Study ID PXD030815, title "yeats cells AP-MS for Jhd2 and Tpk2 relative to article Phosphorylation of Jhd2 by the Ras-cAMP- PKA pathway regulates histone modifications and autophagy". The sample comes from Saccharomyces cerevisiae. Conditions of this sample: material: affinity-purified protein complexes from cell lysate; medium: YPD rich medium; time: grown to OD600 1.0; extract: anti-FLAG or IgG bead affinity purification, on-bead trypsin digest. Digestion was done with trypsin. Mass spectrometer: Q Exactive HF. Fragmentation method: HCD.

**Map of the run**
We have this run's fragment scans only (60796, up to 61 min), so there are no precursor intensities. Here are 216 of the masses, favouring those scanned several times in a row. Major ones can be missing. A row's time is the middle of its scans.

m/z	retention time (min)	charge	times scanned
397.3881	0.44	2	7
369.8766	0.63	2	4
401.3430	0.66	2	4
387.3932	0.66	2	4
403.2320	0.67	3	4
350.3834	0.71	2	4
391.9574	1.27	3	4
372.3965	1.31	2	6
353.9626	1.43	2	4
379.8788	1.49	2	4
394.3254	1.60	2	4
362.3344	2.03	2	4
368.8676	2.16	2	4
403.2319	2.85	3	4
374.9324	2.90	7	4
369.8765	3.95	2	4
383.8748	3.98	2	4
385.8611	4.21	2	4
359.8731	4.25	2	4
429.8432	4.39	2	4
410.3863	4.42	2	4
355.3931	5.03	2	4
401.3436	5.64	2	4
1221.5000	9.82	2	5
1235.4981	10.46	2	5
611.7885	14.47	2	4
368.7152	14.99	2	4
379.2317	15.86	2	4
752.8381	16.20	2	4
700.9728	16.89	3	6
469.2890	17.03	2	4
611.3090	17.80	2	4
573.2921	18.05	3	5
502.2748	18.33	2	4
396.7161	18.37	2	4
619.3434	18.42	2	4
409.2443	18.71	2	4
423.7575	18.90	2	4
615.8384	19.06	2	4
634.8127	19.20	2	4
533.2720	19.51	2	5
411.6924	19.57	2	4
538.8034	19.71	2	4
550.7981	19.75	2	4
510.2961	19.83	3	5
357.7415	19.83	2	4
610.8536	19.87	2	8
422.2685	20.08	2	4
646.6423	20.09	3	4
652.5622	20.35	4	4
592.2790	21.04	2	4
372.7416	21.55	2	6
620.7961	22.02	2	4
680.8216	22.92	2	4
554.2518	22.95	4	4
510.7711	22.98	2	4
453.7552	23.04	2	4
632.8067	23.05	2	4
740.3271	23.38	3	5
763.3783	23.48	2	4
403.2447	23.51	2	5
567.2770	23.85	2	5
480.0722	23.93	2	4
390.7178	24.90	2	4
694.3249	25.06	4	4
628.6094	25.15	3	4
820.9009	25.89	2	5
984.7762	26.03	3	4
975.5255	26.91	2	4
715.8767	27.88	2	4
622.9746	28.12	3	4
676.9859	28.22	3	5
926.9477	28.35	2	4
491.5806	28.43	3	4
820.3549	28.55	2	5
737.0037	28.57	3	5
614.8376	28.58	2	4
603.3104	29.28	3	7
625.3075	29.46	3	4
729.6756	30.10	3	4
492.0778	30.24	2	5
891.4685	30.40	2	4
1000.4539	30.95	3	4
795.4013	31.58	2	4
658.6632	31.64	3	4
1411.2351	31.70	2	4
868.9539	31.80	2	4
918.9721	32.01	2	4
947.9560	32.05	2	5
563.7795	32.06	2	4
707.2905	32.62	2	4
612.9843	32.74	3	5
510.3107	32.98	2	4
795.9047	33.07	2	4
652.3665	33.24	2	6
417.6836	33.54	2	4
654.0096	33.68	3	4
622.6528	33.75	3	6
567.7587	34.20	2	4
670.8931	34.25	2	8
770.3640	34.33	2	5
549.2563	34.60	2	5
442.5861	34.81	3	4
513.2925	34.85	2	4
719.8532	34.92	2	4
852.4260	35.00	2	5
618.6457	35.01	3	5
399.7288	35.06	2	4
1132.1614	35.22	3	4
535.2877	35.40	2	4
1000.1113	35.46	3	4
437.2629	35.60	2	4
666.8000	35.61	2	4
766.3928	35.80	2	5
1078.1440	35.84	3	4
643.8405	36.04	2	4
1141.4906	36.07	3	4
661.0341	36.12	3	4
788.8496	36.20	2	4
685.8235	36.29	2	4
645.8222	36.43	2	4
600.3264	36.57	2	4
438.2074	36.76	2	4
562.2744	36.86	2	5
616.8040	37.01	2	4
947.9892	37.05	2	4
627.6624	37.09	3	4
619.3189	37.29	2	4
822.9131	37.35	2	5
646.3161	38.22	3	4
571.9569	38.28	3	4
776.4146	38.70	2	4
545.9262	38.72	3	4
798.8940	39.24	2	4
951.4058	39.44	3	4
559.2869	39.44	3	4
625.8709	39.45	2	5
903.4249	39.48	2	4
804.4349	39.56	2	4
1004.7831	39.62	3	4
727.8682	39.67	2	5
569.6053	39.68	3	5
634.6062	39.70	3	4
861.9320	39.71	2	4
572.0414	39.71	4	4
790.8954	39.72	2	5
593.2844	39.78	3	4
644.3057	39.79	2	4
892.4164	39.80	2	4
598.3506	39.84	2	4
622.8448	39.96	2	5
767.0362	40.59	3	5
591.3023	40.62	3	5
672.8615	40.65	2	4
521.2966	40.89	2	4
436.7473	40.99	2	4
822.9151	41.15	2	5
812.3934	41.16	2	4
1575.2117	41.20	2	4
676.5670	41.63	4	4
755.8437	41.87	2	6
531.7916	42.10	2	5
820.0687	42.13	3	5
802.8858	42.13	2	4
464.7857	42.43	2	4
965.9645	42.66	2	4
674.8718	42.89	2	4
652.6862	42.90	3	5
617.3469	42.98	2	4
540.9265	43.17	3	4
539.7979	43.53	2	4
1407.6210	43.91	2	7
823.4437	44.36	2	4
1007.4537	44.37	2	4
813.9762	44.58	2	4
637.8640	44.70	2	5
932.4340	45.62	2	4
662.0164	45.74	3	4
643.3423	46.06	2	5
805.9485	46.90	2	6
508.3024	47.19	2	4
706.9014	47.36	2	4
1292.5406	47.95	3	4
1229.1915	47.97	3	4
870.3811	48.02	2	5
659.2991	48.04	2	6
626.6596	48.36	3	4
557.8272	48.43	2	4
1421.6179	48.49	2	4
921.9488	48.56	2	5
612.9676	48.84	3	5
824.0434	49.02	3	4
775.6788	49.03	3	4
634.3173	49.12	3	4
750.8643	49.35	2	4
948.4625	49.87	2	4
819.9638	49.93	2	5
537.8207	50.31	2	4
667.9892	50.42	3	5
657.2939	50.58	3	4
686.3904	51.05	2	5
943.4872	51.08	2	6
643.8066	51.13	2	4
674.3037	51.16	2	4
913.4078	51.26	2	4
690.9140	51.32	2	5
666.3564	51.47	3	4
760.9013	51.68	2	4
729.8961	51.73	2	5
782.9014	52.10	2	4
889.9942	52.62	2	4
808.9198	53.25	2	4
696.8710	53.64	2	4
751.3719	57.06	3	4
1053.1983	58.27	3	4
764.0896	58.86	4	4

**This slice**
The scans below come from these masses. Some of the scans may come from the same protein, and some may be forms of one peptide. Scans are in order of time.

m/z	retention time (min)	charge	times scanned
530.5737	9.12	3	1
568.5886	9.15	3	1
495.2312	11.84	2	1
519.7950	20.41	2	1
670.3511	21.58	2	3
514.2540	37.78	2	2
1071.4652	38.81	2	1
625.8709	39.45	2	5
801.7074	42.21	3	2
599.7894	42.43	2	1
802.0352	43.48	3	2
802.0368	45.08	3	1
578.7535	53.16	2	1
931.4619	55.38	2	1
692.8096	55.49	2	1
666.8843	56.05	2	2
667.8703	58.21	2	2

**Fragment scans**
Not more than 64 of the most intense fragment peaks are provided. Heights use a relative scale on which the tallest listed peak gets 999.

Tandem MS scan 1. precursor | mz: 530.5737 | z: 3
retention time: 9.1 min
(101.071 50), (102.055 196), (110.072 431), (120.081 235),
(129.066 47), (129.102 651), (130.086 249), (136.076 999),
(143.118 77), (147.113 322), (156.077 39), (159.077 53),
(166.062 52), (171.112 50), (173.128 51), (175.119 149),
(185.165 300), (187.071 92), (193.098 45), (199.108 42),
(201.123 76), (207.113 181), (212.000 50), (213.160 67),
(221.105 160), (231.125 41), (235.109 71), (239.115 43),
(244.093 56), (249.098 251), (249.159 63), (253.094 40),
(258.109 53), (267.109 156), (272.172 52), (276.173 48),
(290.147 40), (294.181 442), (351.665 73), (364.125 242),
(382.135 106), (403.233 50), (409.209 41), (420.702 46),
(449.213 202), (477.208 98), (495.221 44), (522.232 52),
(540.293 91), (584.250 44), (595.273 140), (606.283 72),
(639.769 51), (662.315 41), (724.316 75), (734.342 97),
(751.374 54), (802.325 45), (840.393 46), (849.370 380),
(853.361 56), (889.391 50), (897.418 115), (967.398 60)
Best match: EHDIKNEEGEDFK
P(correct): 0.99
Peaks accounted for: y1+ (147.113) | y2+ (294.181) | y3+ (409.209) | y5+ (595.273) | y6+ (724.316) | y7+ (853.361) | y8+ (967.398) | b2+ (267.109) | b3+ (382.135) | b4+ (495.221) | y1-H2O+ (129.102) | y1-NH3+ (130.086) | y2-H2O+ (276.173) | b2-H2O+ (249.098) | b3-H2O+ (364.125) | b4-H2O+ (477.208) | b5-NH3+ (606.283) | b7-NH3+ (849.370) | b11-H2O++ (639.769) | a1+ (102.055) | a2+ (239.115) | int(EG-CO) (159.077) | int(EG) (187.071) | int(NE) (244.093) | int(HD) (253.094) | imm(H) (110.072) | imm(F) (120.081)

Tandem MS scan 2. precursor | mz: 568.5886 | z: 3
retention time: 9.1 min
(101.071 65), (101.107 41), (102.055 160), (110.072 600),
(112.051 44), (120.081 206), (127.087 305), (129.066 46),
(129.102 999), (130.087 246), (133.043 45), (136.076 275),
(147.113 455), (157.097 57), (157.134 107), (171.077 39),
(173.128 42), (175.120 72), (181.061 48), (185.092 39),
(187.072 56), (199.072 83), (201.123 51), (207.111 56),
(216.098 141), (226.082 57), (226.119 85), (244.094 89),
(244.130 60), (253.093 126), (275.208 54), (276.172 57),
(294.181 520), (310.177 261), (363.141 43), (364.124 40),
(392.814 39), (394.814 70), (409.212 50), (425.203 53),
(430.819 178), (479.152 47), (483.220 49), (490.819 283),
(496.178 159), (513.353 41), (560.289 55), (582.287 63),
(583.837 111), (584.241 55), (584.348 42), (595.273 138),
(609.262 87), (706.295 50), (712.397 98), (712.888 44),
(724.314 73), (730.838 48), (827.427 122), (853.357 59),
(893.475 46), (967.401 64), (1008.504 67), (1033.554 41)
Compared with scan 1, the neutral mass is about 114.04 Da heavier. Recurring here: that scan's y1+, y2+, y3+, y5+, y6+, y7+ and y8+. Shifted by that mass: scan 1's b3+ to 496.178 (b4+ here), b4+ to 609.262 (b5+ here).
Best match: NEHDIKNEEGEDFK
P(correct): 0.99
Peaks accounted for: y1+ (147.113) | y2+ (294.181) | y3+ (409.212) | y5+ (595.273) | y6+ (724.314) | y7+ (853.357) | y8+ (967.401) | y12++ (730.838) | b2+ (244.094) | b4+ (496.178) | b5+ (609.262) | y1-H2O+ (129.102) | y1-NH3+ (130.087) | y2-H2O+ (276.172) | b2-H2O+ (226.082) | b3-H2O+ (363.141) | b3-NH3+ (364.124) | b4-NH3+ (479.152) | a2+ (216.098) | int(EG) (187.072) | int(HD) (253.093) | imm(K) (101.107) | imm(E) (102.055) | imm(H) (110.072) | imm(F) (120.081)

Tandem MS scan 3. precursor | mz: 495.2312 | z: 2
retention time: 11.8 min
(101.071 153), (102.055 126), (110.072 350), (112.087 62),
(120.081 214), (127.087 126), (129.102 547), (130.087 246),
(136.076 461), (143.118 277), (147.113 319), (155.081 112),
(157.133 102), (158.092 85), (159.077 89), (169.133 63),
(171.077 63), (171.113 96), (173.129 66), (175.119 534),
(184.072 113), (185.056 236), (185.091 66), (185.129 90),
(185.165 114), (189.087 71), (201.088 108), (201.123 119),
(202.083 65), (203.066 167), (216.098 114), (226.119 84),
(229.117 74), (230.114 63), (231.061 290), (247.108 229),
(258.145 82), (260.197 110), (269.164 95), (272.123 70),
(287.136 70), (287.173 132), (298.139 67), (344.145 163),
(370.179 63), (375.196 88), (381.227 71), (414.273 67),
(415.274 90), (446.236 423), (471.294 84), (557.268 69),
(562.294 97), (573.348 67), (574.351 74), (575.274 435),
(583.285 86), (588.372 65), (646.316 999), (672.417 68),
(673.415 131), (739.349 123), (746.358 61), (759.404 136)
Best match: DDIAEAAER
P(correct): 0.99
Peaks accounted for: y1+ (175.119) | y3+ (375.196) | y4+ (446.236) | y5+ (575.274) | y6+ (646.316) | y7+ (759.404) | b2+ (231.061) | b3+ (344.145) | y1-NH3+ (158.092) | y2-NH3+ (287.136) | y5-H2O+ (557.268) | a2+ (203.066) | int(AEA) (272.123) | imm(E) (102.055) | imm(R-NH3) (112.087)

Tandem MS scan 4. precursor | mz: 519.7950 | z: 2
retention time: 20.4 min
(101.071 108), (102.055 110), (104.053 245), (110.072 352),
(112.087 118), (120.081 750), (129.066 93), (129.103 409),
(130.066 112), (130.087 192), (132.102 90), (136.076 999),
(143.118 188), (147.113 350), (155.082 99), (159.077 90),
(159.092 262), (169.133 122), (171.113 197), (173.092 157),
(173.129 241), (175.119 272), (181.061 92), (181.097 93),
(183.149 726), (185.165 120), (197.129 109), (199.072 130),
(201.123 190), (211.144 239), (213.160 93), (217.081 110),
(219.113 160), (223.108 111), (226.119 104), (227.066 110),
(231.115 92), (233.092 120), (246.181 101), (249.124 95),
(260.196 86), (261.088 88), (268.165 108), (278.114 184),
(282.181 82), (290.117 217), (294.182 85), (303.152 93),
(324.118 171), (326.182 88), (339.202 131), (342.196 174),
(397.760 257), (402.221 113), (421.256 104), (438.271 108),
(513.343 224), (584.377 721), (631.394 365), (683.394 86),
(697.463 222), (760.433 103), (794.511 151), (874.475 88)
Best match: EDPIAGPLVK
P(correct): 0.99
Peaks accounted for: y1+ (147.113) | y2+ (246.181) | y5+ (513.343) | y6+ (584.377) | y7+ (697.463) | y8+ (794.511) | y8++ (397.760) | y1-H2O+ (129.103) | y1-NH3+ (130.087) | b2-H2O+ (227.066) | b3-H2O+ (324.118) | b9-H2O+ (874.475) | a1+ (102.055) | a2+ (217.081) | int(AGP) (226.119) | int(GPL) (268.165) | int(PIA) (282.181) | int(PIAG) (339.202)

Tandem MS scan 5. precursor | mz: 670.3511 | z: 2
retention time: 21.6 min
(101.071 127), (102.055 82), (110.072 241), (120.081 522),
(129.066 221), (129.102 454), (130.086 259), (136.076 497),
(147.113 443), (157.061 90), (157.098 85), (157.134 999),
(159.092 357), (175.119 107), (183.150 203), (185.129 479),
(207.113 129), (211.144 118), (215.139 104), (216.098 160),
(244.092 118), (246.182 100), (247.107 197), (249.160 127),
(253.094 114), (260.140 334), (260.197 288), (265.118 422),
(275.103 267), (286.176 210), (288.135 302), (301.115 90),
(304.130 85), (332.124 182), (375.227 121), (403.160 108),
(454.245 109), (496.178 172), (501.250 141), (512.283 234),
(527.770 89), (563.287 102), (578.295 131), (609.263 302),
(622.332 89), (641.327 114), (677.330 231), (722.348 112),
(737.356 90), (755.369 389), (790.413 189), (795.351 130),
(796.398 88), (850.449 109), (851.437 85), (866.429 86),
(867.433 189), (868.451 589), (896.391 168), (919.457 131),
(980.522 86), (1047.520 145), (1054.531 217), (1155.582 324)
Best match: AITWLNEHDIK
P(correct): 0.99
Peaks accounted for: y1+ (147.113) | y2+ (260.197) | y3+ (375.227) | y4+ (512.283) | y5+ (641.327) | y6+ (755.369) | y7+ (868.451) | y8+ (1054.531) | y8++ (527.770) | y9+ (1155.582) | y9++ (578.295) | b2+ (185.129) | b3+ (286.176) | y1-H2O+ (129.102) | y1-NH3+ (130.086) | y6-H2O+ (737.356) | y7-H2O+ (850.449) | b4-H2O+ (454.245) | a2+ (157.134) | int(IT) (215.139) | int(NE-CO) (216.098) | int(NE) (244.092) | int(HD) (253.094) | int(TW-CO) (260.140) | int(TW) (288.135) | int(NEHD) (496.178) | imm(E) (102.055) | imm(H) (110.072) | imm(W) (159.092)

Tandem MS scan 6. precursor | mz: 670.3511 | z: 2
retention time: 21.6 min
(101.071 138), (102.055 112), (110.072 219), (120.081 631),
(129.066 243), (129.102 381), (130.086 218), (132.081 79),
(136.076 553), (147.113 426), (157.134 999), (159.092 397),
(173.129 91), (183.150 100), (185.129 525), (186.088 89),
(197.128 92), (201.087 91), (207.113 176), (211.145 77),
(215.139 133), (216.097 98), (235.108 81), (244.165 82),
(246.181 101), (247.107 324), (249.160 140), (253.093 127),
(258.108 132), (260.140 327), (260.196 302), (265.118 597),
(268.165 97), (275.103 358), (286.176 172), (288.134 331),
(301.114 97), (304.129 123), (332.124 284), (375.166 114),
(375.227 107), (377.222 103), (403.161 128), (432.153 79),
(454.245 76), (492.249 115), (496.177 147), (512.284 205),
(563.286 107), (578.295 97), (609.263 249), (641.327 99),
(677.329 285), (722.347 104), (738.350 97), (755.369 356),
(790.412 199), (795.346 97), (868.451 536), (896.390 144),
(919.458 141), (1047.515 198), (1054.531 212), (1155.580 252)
Same precursor as scan 5 and at about the same time. The peaks in common include that scan's y3+, y4+, y5+, y6+, y7+, y8+, y9+ and y9++.
Best match: AITWLNEHDIK
P(correct): 0.99
Peaks accounted for: y1+ (147.113) | y2+ (260.196) | y3+ (375.227) | y4+ (512.284) | y5+ (641.327) | y6+ (755.369) | y7+ (868.451) | y8+ (1054.531) | y9+ (1155.580) | y9++ (578.295) | b2+ (185.129) | b3+ (286.176) | y1-H2O+ (129.102) | y1-NH3+ (130.086) | y6-NH3+ (738.350) | b3-H2O+ (268.165) | b4-H2O+ (454.245) | a2+ (157.134) | int(NEHD) (496.177) | imm(E) (102.055) | imm(H) (110.072) | imm(W) (159.092)

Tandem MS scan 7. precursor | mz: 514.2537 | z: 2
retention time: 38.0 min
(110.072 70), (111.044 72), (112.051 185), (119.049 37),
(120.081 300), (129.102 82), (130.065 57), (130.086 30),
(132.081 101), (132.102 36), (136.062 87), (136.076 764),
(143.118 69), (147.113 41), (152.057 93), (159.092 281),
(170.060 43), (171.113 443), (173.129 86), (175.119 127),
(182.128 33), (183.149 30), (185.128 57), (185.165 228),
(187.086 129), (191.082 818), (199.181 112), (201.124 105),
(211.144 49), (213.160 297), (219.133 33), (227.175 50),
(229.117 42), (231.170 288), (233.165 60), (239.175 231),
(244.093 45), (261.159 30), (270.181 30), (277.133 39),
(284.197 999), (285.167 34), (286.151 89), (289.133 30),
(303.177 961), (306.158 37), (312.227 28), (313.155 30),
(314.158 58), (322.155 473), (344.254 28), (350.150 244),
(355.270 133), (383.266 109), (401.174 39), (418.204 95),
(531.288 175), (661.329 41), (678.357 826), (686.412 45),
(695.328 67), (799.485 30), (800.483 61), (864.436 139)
Best match: YWFIDQR
P(correct): 0.99
Peaks accounted for: y1+ (175.119) | y2+ (303.177) | y3+ (418.204) | y4+ (531.288) | y5+ (678.357) | y6+ (864.436) | b2+ (350.150) | y2-H2O+ (285.167) | y2-NH3+ (286.151) | y3-NH3+ (401.174) | y5-NH3+ (661.329) | a2+ (322.155) | int(ID-CO) (201.124) | int(ID) (229.117) | int(FI-CO) (233.165) | int(DQ) (244.093) | int(FI) (261.159) | imm(F) (120.081) | imm(Y) (136.076) | imm(W) (159.092)

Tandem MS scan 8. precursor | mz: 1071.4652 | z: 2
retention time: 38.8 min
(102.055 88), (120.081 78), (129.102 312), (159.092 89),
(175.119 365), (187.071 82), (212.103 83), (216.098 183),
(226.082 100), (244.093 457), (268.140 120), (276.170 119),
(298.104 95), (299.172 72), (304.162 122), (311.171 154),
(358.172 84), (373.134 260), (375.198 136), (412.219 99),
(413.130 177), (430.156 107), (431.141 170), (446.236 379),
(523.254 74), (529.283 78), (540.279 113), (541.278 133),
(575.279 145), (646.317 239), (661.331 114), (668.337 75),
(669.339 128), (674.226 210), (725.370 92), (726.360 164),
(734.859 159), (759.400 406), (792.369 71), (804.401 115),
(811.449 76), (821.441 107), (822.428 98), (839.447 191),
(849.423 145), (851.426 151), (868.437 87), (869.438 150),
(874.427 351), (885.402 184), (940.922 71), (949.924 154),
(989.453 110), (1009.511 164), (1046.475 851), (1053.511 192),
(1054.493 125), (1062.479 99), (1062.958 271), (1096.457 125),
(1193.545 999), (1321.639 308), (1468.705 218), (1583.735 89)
Against scan 3, the neutral mass is about 1152.47 Da heavier. The peaks in common include that scan's y1+, y3+, y4+, y5+, y6+ and y7+.
Best match: NEEGEDFKFGDDIAEAAER
P(correct): 0.99
Peaks accounted for: y1+ (175.119) | y2+ (304.162) | y3+ (375.198) | y4+ (446.236) | y5+ (575.279) | y6+ (646.317) | y7+ (759.400) | y8+ (874.427) | y9+ (989.453) | y10+ (1046.475) | y11+ (1193.545) | y12+ (1321.639) | y13+ (1468.705) | y13++ (734.859) | y14+ (1583.735) | y14++ (792.369) | y16++ (885.402) | y17++ (949.924) | b2+ (244.093) | b3+ (373.134) | b4+ (430.156) | b6+ (674.226) | b9+ (1096.457) | y3-NH3+ (358.172) | y17-H2O++ (940.922) | b2-H2O+ (226.082) | b4-NH3+ (413.130) | a2+ (216.098) | parent-NH3++ (1062.958) | int(EG) (187.071) | int(FK) (276.170) | int(EGED) (431.141) | imm(E) (102.055) | imm(F) (120.081)

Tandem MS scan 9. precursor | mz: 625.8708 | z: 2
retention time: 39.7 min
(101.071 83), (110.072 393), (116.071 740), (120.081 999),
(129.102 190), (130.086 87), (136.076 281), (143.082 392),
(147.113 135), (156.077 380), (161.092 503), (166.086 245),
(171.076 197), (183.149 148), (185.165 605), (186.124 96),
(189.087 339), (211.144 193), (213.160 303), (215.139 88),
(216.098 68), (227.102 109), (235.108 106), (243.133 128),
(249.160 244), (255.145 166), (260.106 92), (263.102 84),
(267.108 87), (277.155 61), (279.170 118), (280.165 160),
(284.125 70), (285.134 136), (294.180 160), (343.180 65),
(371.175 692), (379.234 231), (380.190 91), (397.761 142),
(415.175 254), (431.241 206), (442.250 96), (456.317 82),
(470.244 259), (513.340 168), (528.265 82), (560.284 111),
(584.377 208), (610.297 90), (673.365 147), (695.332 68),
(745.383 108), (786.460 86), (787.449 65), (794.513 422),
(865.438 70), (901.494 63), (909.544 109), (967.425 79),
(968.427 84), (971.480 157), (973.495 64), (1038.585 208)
Relative to scan 4, this peptide measures about 212.15 Da heavier. Recurring here: scan 4's y1+, y5+, y6+, y8+ and y8++.
Best match: VLEDPIAGPLVK
P(correct): 0.99
Peaks accounted for: y1+ (147.113) | y4+ (456.317) | y5+ (513.340) | y6+ (584.377) | y8+ (794.513) | y8++ (397.761) | y9+ (909.544) | y10+ (1038.585) | b2+ (213.160) | y1-H2O+ (129.102) | y1-NH3+ (130.086) | a2+ (185.165)

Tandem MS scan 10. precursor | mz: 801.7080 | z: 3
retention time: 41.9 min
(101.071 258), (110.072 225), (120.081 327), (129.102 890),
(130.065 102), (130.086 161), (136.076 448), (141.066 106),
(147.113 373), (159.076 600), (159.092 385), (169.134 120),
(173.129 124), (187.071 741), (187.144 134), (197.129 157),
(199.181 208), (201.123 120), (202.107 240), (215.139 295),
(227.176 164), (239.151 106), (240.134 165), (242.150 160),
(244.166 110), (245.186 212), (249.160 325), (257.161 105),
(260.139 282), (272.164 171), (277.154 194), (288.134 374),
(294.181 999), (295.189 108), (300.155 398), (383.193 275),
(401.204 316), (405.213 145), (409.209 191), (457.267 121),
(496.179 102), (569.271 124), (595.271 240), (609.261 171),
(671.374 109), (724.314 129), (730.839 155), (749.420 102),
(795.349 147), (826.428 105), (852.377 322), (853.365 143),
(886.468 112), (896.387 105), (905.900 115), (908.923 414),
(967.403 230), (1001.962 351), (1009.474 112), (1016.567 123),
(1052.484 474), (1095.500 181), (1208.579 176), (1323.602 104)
Compared with scan 2, this peptide measures about 699.36 Da heavier. Shared peaks include scan 2's y1+, y2+, y3+, y5+, y6+, y7+, y8+ and y12++.
Best match: DAITWLNEHDIKNEEGEDFK
P(correct): 0.99
Peaks accounted for: y1+ (147.113) | y2+ (294.181) | y3+ (409.209) | y5+ (595.271) | y6+ (724.314) | y7+ (853.365) | y8+ (967.403) | y9+ (1095.500) | y10+ (1208.579) | y11+ (1323.602) | y12++ (730.839) | y13++ (795.349) | y14++ (852.377) | y15++ (908.923) | y16++ (1001.962) | y17++ (1052.484) | b2+ (187.071) | b3+ (300.155) | b4+ (401.204) | y1-H2O+ (129.102) | y1-NH3+ (130.086) | y2-NH3+ (277.154) | b4-H2O+ (383.193) | b5-H2O+ (569.271) | a2+ (159.076) | a3+ (272.164) | int(IT-CO) (187.144) | int(IT-H2O) (197.129) | int(IT) (215.139) | int(TW-CO) (260.139) | int(TW) (288.134) | int(NEHD) (496.179) | imm(H) (110.072) | imm(F) (120.081) | imm(W) (159.092)

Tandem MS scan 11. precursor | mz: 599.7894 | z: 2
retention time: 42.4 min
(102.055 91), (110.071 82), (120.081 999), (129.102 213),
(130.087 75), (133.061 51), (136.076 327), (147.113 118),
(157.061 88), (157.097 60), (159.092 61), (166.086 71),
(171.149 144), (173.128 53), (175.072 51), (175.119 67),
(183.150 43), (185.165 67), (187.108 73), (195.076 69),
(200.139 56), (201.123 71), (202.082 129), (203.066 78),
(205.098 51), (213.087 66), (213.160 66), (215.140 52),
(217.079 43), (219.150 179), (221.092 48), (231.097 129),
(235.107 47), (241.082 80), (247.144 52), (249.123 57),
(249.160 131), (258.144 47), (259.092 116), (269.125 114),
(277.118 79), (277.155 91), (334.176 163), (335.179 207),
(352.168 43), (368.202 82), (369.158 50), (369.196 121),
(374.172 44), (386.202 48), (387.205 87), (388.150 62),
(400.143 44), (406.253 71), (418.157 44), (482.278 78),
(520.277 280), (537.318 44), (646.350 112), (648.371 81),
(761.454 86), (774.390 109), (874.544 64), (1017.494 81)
Best match: not identified

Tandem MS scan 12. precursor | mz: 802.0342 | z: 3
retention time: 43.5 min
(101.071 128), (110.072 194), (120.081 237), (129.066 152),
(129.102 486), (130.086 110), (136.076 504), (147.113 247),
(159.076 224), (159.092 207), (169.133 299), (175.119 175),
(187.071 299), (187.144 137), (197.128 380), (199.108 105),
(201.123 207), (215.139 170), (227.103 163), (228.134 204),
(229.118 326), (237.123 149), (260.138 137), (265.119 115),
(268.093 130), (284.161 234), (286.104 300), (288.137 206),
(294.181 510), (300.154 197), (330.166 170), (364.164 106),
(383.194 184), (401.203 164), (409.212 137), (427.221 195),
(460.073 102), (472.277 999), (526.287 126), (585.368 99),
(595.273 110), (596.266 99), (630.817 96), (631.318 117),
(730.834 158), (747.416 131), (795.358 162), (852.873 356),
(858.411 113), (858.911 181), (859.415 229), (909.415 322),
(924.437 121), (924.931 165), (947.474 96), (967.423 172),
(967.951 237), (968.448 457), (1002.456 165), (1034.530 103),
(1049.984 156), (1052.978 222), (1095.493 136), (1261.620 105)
Compared with scan 10, the neutral mass is about 0.98 Da heavier. Recurring here: that scan's b4+, y1+, y2+, y3+, y5+, y9+, y12++ and y13++. Moved by the same mass, divided by the ion's charge: that scan's y14++ to 852.873, y15++ to 909.415, y16++ to 1002.456, y17++ to 1052.978.
Best match: DAITWLN[Deamidated]EHDIKNEEGEDFK
P(correct): 0.98
Peaks accounted for: y1+ (147.113) | y2+ (294.181) | y3+ (409.212) | y5+ (595.273) | y9+ (1095.493) | y12++ (730.834) | y13++ (795.358) | y14++ (852.873) | y15++ (909.415) | y16++ (1002.456) | y17++ (1052.978) | b2+ (187.071) | b3+ (300.154) | b4+ (401.203) | y1-H2O+ (129.102) | y1-NH3+ (130.086) | b4-H2O+ (383.194) | b16-H2O++ (924.931) | a2+ (159.076) | imm(H) (110.072) | imm(F) (120.081) | imm(W) (159.092)

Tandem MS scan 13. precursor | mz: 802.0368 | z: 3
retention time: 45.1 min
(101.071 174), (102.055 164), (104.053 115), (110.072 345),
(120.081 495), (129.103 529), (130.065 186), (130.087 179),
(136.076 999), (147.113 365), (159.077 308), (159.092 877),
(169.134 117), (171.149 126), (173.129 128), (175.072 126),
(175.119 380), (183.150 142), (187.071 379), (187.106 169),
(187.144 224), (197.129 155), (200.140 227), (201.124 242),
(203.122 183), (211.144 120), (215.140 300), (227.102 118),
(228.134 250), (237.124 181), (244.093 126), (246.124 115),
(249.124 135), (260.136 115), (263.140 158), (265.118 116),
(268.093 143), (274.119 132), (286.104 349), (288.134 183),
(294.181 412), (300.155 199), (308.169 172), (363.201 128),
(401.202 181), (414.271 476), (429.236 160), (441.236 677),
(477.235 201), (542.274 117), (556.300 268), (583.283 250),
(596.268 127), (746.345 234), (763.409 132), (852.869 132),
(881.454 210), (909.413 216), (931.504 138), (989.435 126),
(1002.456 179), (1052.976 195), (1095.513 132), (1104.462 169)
Same precursor as scan 12, but 2 min later. Recurring here: that scan's b3+, b4+, y1+, y2+, y14++, y15++, y16++ and y17++.
Best match: DAITWLN[Deamidated]EHDIKNEEGEDFK
P(correct): 0.65
Other possibilities: DAITWLNEHDIKN[Deamidated]EEGEDFK - 0.15; something unlisted - 0.20
Peaks accounted for (best match): y1+ (147.113) | y2+ (294.181) | y14++ (852.869) | y15++ (909.413) | y16++ (1002.456) | y17++ (1052.976) | b2+ (187.071) | b3+ (300.155) | b4+ (401.202) | y1-H2O+ (129.103) | y1-NH3+ (130.087) | a2+ (159.077) | imm(E) (102.055) | imm(H) (110.072) | imm(F) (120.081) | imm(W) (159.092)

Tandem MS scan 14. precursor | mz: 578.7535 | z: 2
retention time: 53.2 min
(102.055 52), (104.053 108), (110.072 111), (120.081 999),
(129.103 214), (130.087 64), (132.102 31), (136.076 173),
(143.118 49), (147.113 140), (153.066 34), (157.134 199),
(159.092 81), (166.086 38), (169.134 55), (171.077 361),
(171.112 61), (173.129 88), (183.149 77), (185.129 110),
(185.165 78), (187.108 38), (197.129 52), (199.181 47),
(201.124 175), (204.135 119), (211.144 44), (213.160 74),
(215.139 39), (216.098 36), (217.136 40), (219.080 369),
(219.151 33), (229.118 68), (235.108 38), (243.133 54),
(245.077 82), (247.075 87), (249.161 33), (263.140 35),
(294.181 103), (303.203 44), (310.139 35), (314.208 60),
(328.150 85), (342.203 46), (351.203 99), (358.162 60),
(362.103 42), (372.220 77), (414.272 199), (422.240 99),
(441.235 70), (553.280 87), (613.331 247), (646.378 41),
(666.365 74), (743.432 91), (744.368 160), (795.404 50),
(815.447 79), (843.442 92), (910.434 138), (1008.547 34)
Best match: DMDELMAGFK
P(correct): 0.99
Peaks accounted for: y1+ (147.113) | y2+ (294.181) | y3+ (351.203) | y4+ (422.240) | y5+ (553.280) | y6+ (666.365) | y7+ (795.404) | y8+ (910.434) | b2+ (247.075) | b3+ (362.103) | y1-H2O+ (129.103) | y1-NH3+ (130.087) | a2+ (219.080) | int(DEL) (358.162) | imm(E) (102.055) | imm(M) (104.053) | imm(F) (120.081)

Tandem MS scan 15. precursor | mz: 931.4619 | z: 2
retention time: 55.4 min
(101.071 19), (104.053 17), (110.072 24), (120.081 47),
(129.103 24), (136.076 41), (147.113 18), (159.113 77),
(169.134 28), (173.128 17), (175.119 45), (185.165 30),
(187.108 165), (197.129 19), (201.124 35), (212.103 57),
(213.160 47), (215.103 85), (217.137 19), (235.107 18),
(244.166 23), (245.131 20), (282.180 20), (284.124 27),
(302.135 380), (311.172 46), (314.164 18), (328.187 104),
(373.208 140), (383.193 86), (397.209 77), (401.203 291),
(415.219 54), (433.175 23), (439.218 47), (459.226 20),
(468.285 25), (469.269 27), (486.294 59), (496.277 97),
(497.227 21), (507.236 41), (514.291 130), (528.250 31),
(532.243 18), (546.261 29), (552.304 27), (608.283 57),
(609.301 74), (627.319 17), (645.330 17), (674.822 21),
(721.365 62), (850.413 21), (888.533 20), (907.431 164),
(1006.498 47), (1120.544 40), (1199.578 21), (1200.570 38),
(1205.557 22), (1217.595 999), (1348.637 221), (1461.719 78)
Best match: SVDVLMPNVGEITGGSMR
P(correct): 0.99
Peaks accounted for: y1+ (175.119) | y5+ (507.236) | y6+ (608.283) | y7+ (721.365) | y8+ (850.413) | y9+ (907.431) | y10+ (1006.498) | y11+ (1120.544) | y12+ (1217.595) | y12++ (609.301) | y13+ (1348.637) | y13++ (674.822) | y14+ (1461.719) | b2+ (187.108) | b3+ (302.135) | b4+ (401.203) | b5+ (514.291) | b6+ (645.330) | y12-H2O+ (1199.578) | y12-NH3+ (1200.570) | b3-H2O+ (284.124) | b4-H2O+ (383.193) | b5-H2O+ (496.277) | b6-H2O+ (627.319) | a2+ (159.113) | a4+ (373.208) | a5+ (486.294) | int(VL-CO) (185.165) | int(PN) (212.103) | int(VL) (213.160) | int(VD) (215.103) | int(LM-CO) (217.137) | int(LM) (245.131) | int(PNV) (311.172) | int(DVL) (328.187) | int(DVLM) (459.226) | imm(M) (104.053)

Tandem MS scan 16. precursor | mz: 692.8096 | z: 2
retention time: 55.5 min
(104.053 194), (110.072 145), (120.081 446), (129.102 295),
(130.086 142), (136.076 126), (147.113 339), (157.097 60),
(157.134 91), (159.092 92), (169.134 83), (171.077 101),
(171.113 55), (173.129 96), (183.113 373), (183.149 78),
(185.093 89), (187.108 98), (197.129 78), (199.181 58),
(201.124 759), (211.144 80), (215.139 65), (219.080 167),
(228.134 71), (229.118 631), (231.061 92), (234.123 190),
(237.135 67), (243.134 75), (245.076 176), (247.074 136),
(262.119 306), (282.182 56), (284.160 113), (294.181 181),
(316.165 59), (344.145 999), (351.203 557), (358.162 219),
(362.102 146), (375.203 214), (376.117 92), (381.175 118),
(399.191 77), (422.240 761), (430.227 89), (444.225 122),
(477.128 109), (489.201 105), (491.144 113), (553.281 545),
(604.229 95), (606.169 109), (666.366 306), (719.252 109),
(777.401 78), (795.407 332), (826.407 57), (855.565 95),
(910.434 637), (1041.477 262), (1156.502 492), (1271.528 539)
Compared with scan 14, the neutral mass is about 228.11 Da heavier. The peaks in common include scan 14's y1+, y2+, y3+, y4+, y5+, y6+, y7+ and y8+.
Best match: IDDMDELMAGFK
P(correct): 0.99
Peaks accounted for: y1+ (147.113) | y2+ (294.181) | y3+ (351.203) | y4+ (422.240) | y5+ (553.281) | y6+ (666.366) | y7+ (795.407) | y8+ (910.434) | y9+ (1041.477) | y10+ (1156.502) | y11+ (1271.528) | b2+ (229.118) | b3+ (344.145) | b6+ (719.252) | y1-H2O+ (129.102) | y1-NH3+ (130.086) | y7-H2O+ (777.401) | a2+ (201.124) | int(EL-CO) (215.139) | int(DM-CO) (219.080) | int(DD) (231.061) | int(EL) (243.134) | int(DE) (245.076) | int(DM) (247.074) | int(DEL) (358.162) | int(DDM) (362.102) | int(MDE) (376.117) | int(DDMD) (477.128) | int(MDEL) (489.201) | int(DMDE) (491.144) | imm(M) (104.053) | imm(F) (120.081)

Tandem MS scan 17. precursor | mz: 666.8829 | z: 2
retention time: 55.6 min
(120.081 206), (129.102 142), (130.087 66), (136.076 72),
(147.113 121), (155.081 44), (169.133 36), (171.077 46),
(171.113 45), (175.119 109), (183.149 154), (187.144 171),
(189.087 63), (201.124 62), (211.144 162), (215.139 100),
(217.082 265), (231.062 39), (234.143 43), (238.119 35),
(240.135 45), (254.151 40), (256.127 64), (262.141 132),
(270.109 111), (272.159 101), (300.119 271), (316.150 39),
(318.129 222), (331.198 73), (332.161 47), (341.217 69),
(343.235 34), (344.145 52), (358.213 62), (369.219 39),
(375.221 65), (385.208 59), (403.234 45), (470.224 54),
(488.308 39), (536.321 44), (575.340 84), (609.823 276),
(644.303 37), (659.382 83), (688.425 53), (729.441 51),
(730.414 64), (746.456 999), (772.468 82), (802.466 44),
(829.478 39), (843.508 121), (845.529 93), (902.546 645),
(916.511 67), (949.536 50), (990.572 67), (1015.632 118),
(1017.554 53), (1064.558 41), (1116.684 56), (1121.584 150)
Best match: TDTIGVPIFLTR
P(correct): 0.99
Peaks accounted for: y1+ (175.119) | y4+ (536.321) | y6+ (746.456) | y7+ (845.529) | y8+ (902.546) | y9+ (1015.632) | y10+ (1116.684) | b2+ (217.082) | b3+ (318.129) | b3-H2O+ (300.119) | b5-H2O+ (470.224) | a2+ (189.087) | int(IG) (171.113) | int(PI-CO) (183.149) | int(TI-CO) (187.144) | int(PI) (211.144) | int(TI) (215.139) | int(GVP) (254.151) | int(TIG) (272.159) | int(PIF) (358.213) | imm(F) (120.081)

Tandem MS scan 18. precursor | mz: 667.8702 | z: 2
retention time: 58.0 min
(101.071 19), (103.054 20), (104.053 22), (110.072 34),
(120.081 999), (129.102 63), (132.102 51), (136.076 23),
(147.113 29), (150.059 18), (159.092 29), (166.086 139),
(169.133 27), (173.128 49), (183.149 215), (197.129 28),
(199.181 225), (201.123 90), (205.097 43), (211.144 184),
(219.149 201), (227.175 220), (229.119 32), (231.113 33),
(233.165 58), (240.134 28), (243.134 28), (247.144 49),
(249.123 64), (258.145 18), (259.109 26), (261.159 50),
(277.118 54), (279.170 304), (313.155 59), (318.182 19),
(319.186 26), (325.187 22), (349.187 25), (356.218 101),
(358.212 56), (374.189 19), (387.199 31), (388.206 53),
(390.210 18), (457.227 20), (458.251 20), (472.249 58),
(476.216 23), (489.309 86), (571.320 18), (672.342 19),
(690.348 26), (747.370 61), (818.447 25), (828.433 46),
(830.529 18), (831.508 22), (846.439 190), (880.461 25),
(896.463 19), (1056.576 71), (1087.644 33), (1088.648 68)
Best match: KMTDTIGVPIFL
P(correct): 0.99
Peaks accounted for: y1+ (132.102) | y2+ (279.170) | y4+ (489.309) | b4+ (476.216) | b6+ (690.348) | b7+ (747.370) | b7++ (374.189) | b8+ (846.439) | b9++ (472.249) | b10+ (1056.576) | y2-H2O+ (261.159) | b6-H2O+ (672.342) | b8-H2O+ (828.433) | a8+ (818.447) | int(VP-CO) (169.133) | int(PI-CO) (183.149) | int(VP) (197.129) | int(PI) (211.144) | int(PIF) (358.212) | imm(M) (104.053) | imm(F) (120.081)

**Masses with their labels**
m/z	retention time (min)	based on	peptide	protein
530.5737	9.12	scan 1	EHDIKNEEGEDFK	DED81
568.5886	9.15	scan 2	NEHDIKNEEGEDFK	DED81
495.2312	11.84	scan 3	DDIAEAAER	DED81
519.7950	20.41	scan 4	EDPIAGPLVK	DED81
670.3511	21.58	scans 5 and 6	AITWLNEHDIK	DED81
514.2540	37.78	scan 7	YWFIDQR	DED81
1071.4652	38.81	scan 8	NEEGEDFKFGDDIAEAAER	DED81
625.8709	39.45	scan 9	VLEDPIAGPLVK	DED81
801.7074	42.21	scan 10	DAITWLNEHDIKNEEGEDFK	DED81
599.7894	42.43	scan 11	unknown	-
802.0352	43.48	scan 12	DAITWLN[Deamidated]EHDIKNEEGEDFK	DED81
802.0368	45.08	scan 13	DAITWLN[Deamidated]EHDIKNEEGEDFK (uncertain)	DED81, if the peptide is right
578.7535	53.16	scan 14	DMDELMAGFK	DED81
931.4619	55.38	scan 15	SVDVLMPNVGEITGGSMR	DED81
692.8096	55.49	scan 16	IDDMDELMAGFK	DED81
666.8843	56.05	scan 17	TDTIGVPIFLTR	DED81
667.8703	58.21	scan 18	KMTDTIGVPIFL	DED81

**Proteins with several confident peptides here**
- Scans 1, 2, 3, 4, 5, 6, 7, 8, 9, 10, 12, 14, 15, 16, 17 and 18: 14 peptides of Asparagine--tRNA ligase, cytoplasmic (DED81, P38707). These scans cover residues 370-381, 401-445, 467-496 and 506-512 of its 554 residues. Scan 13 may belong here too.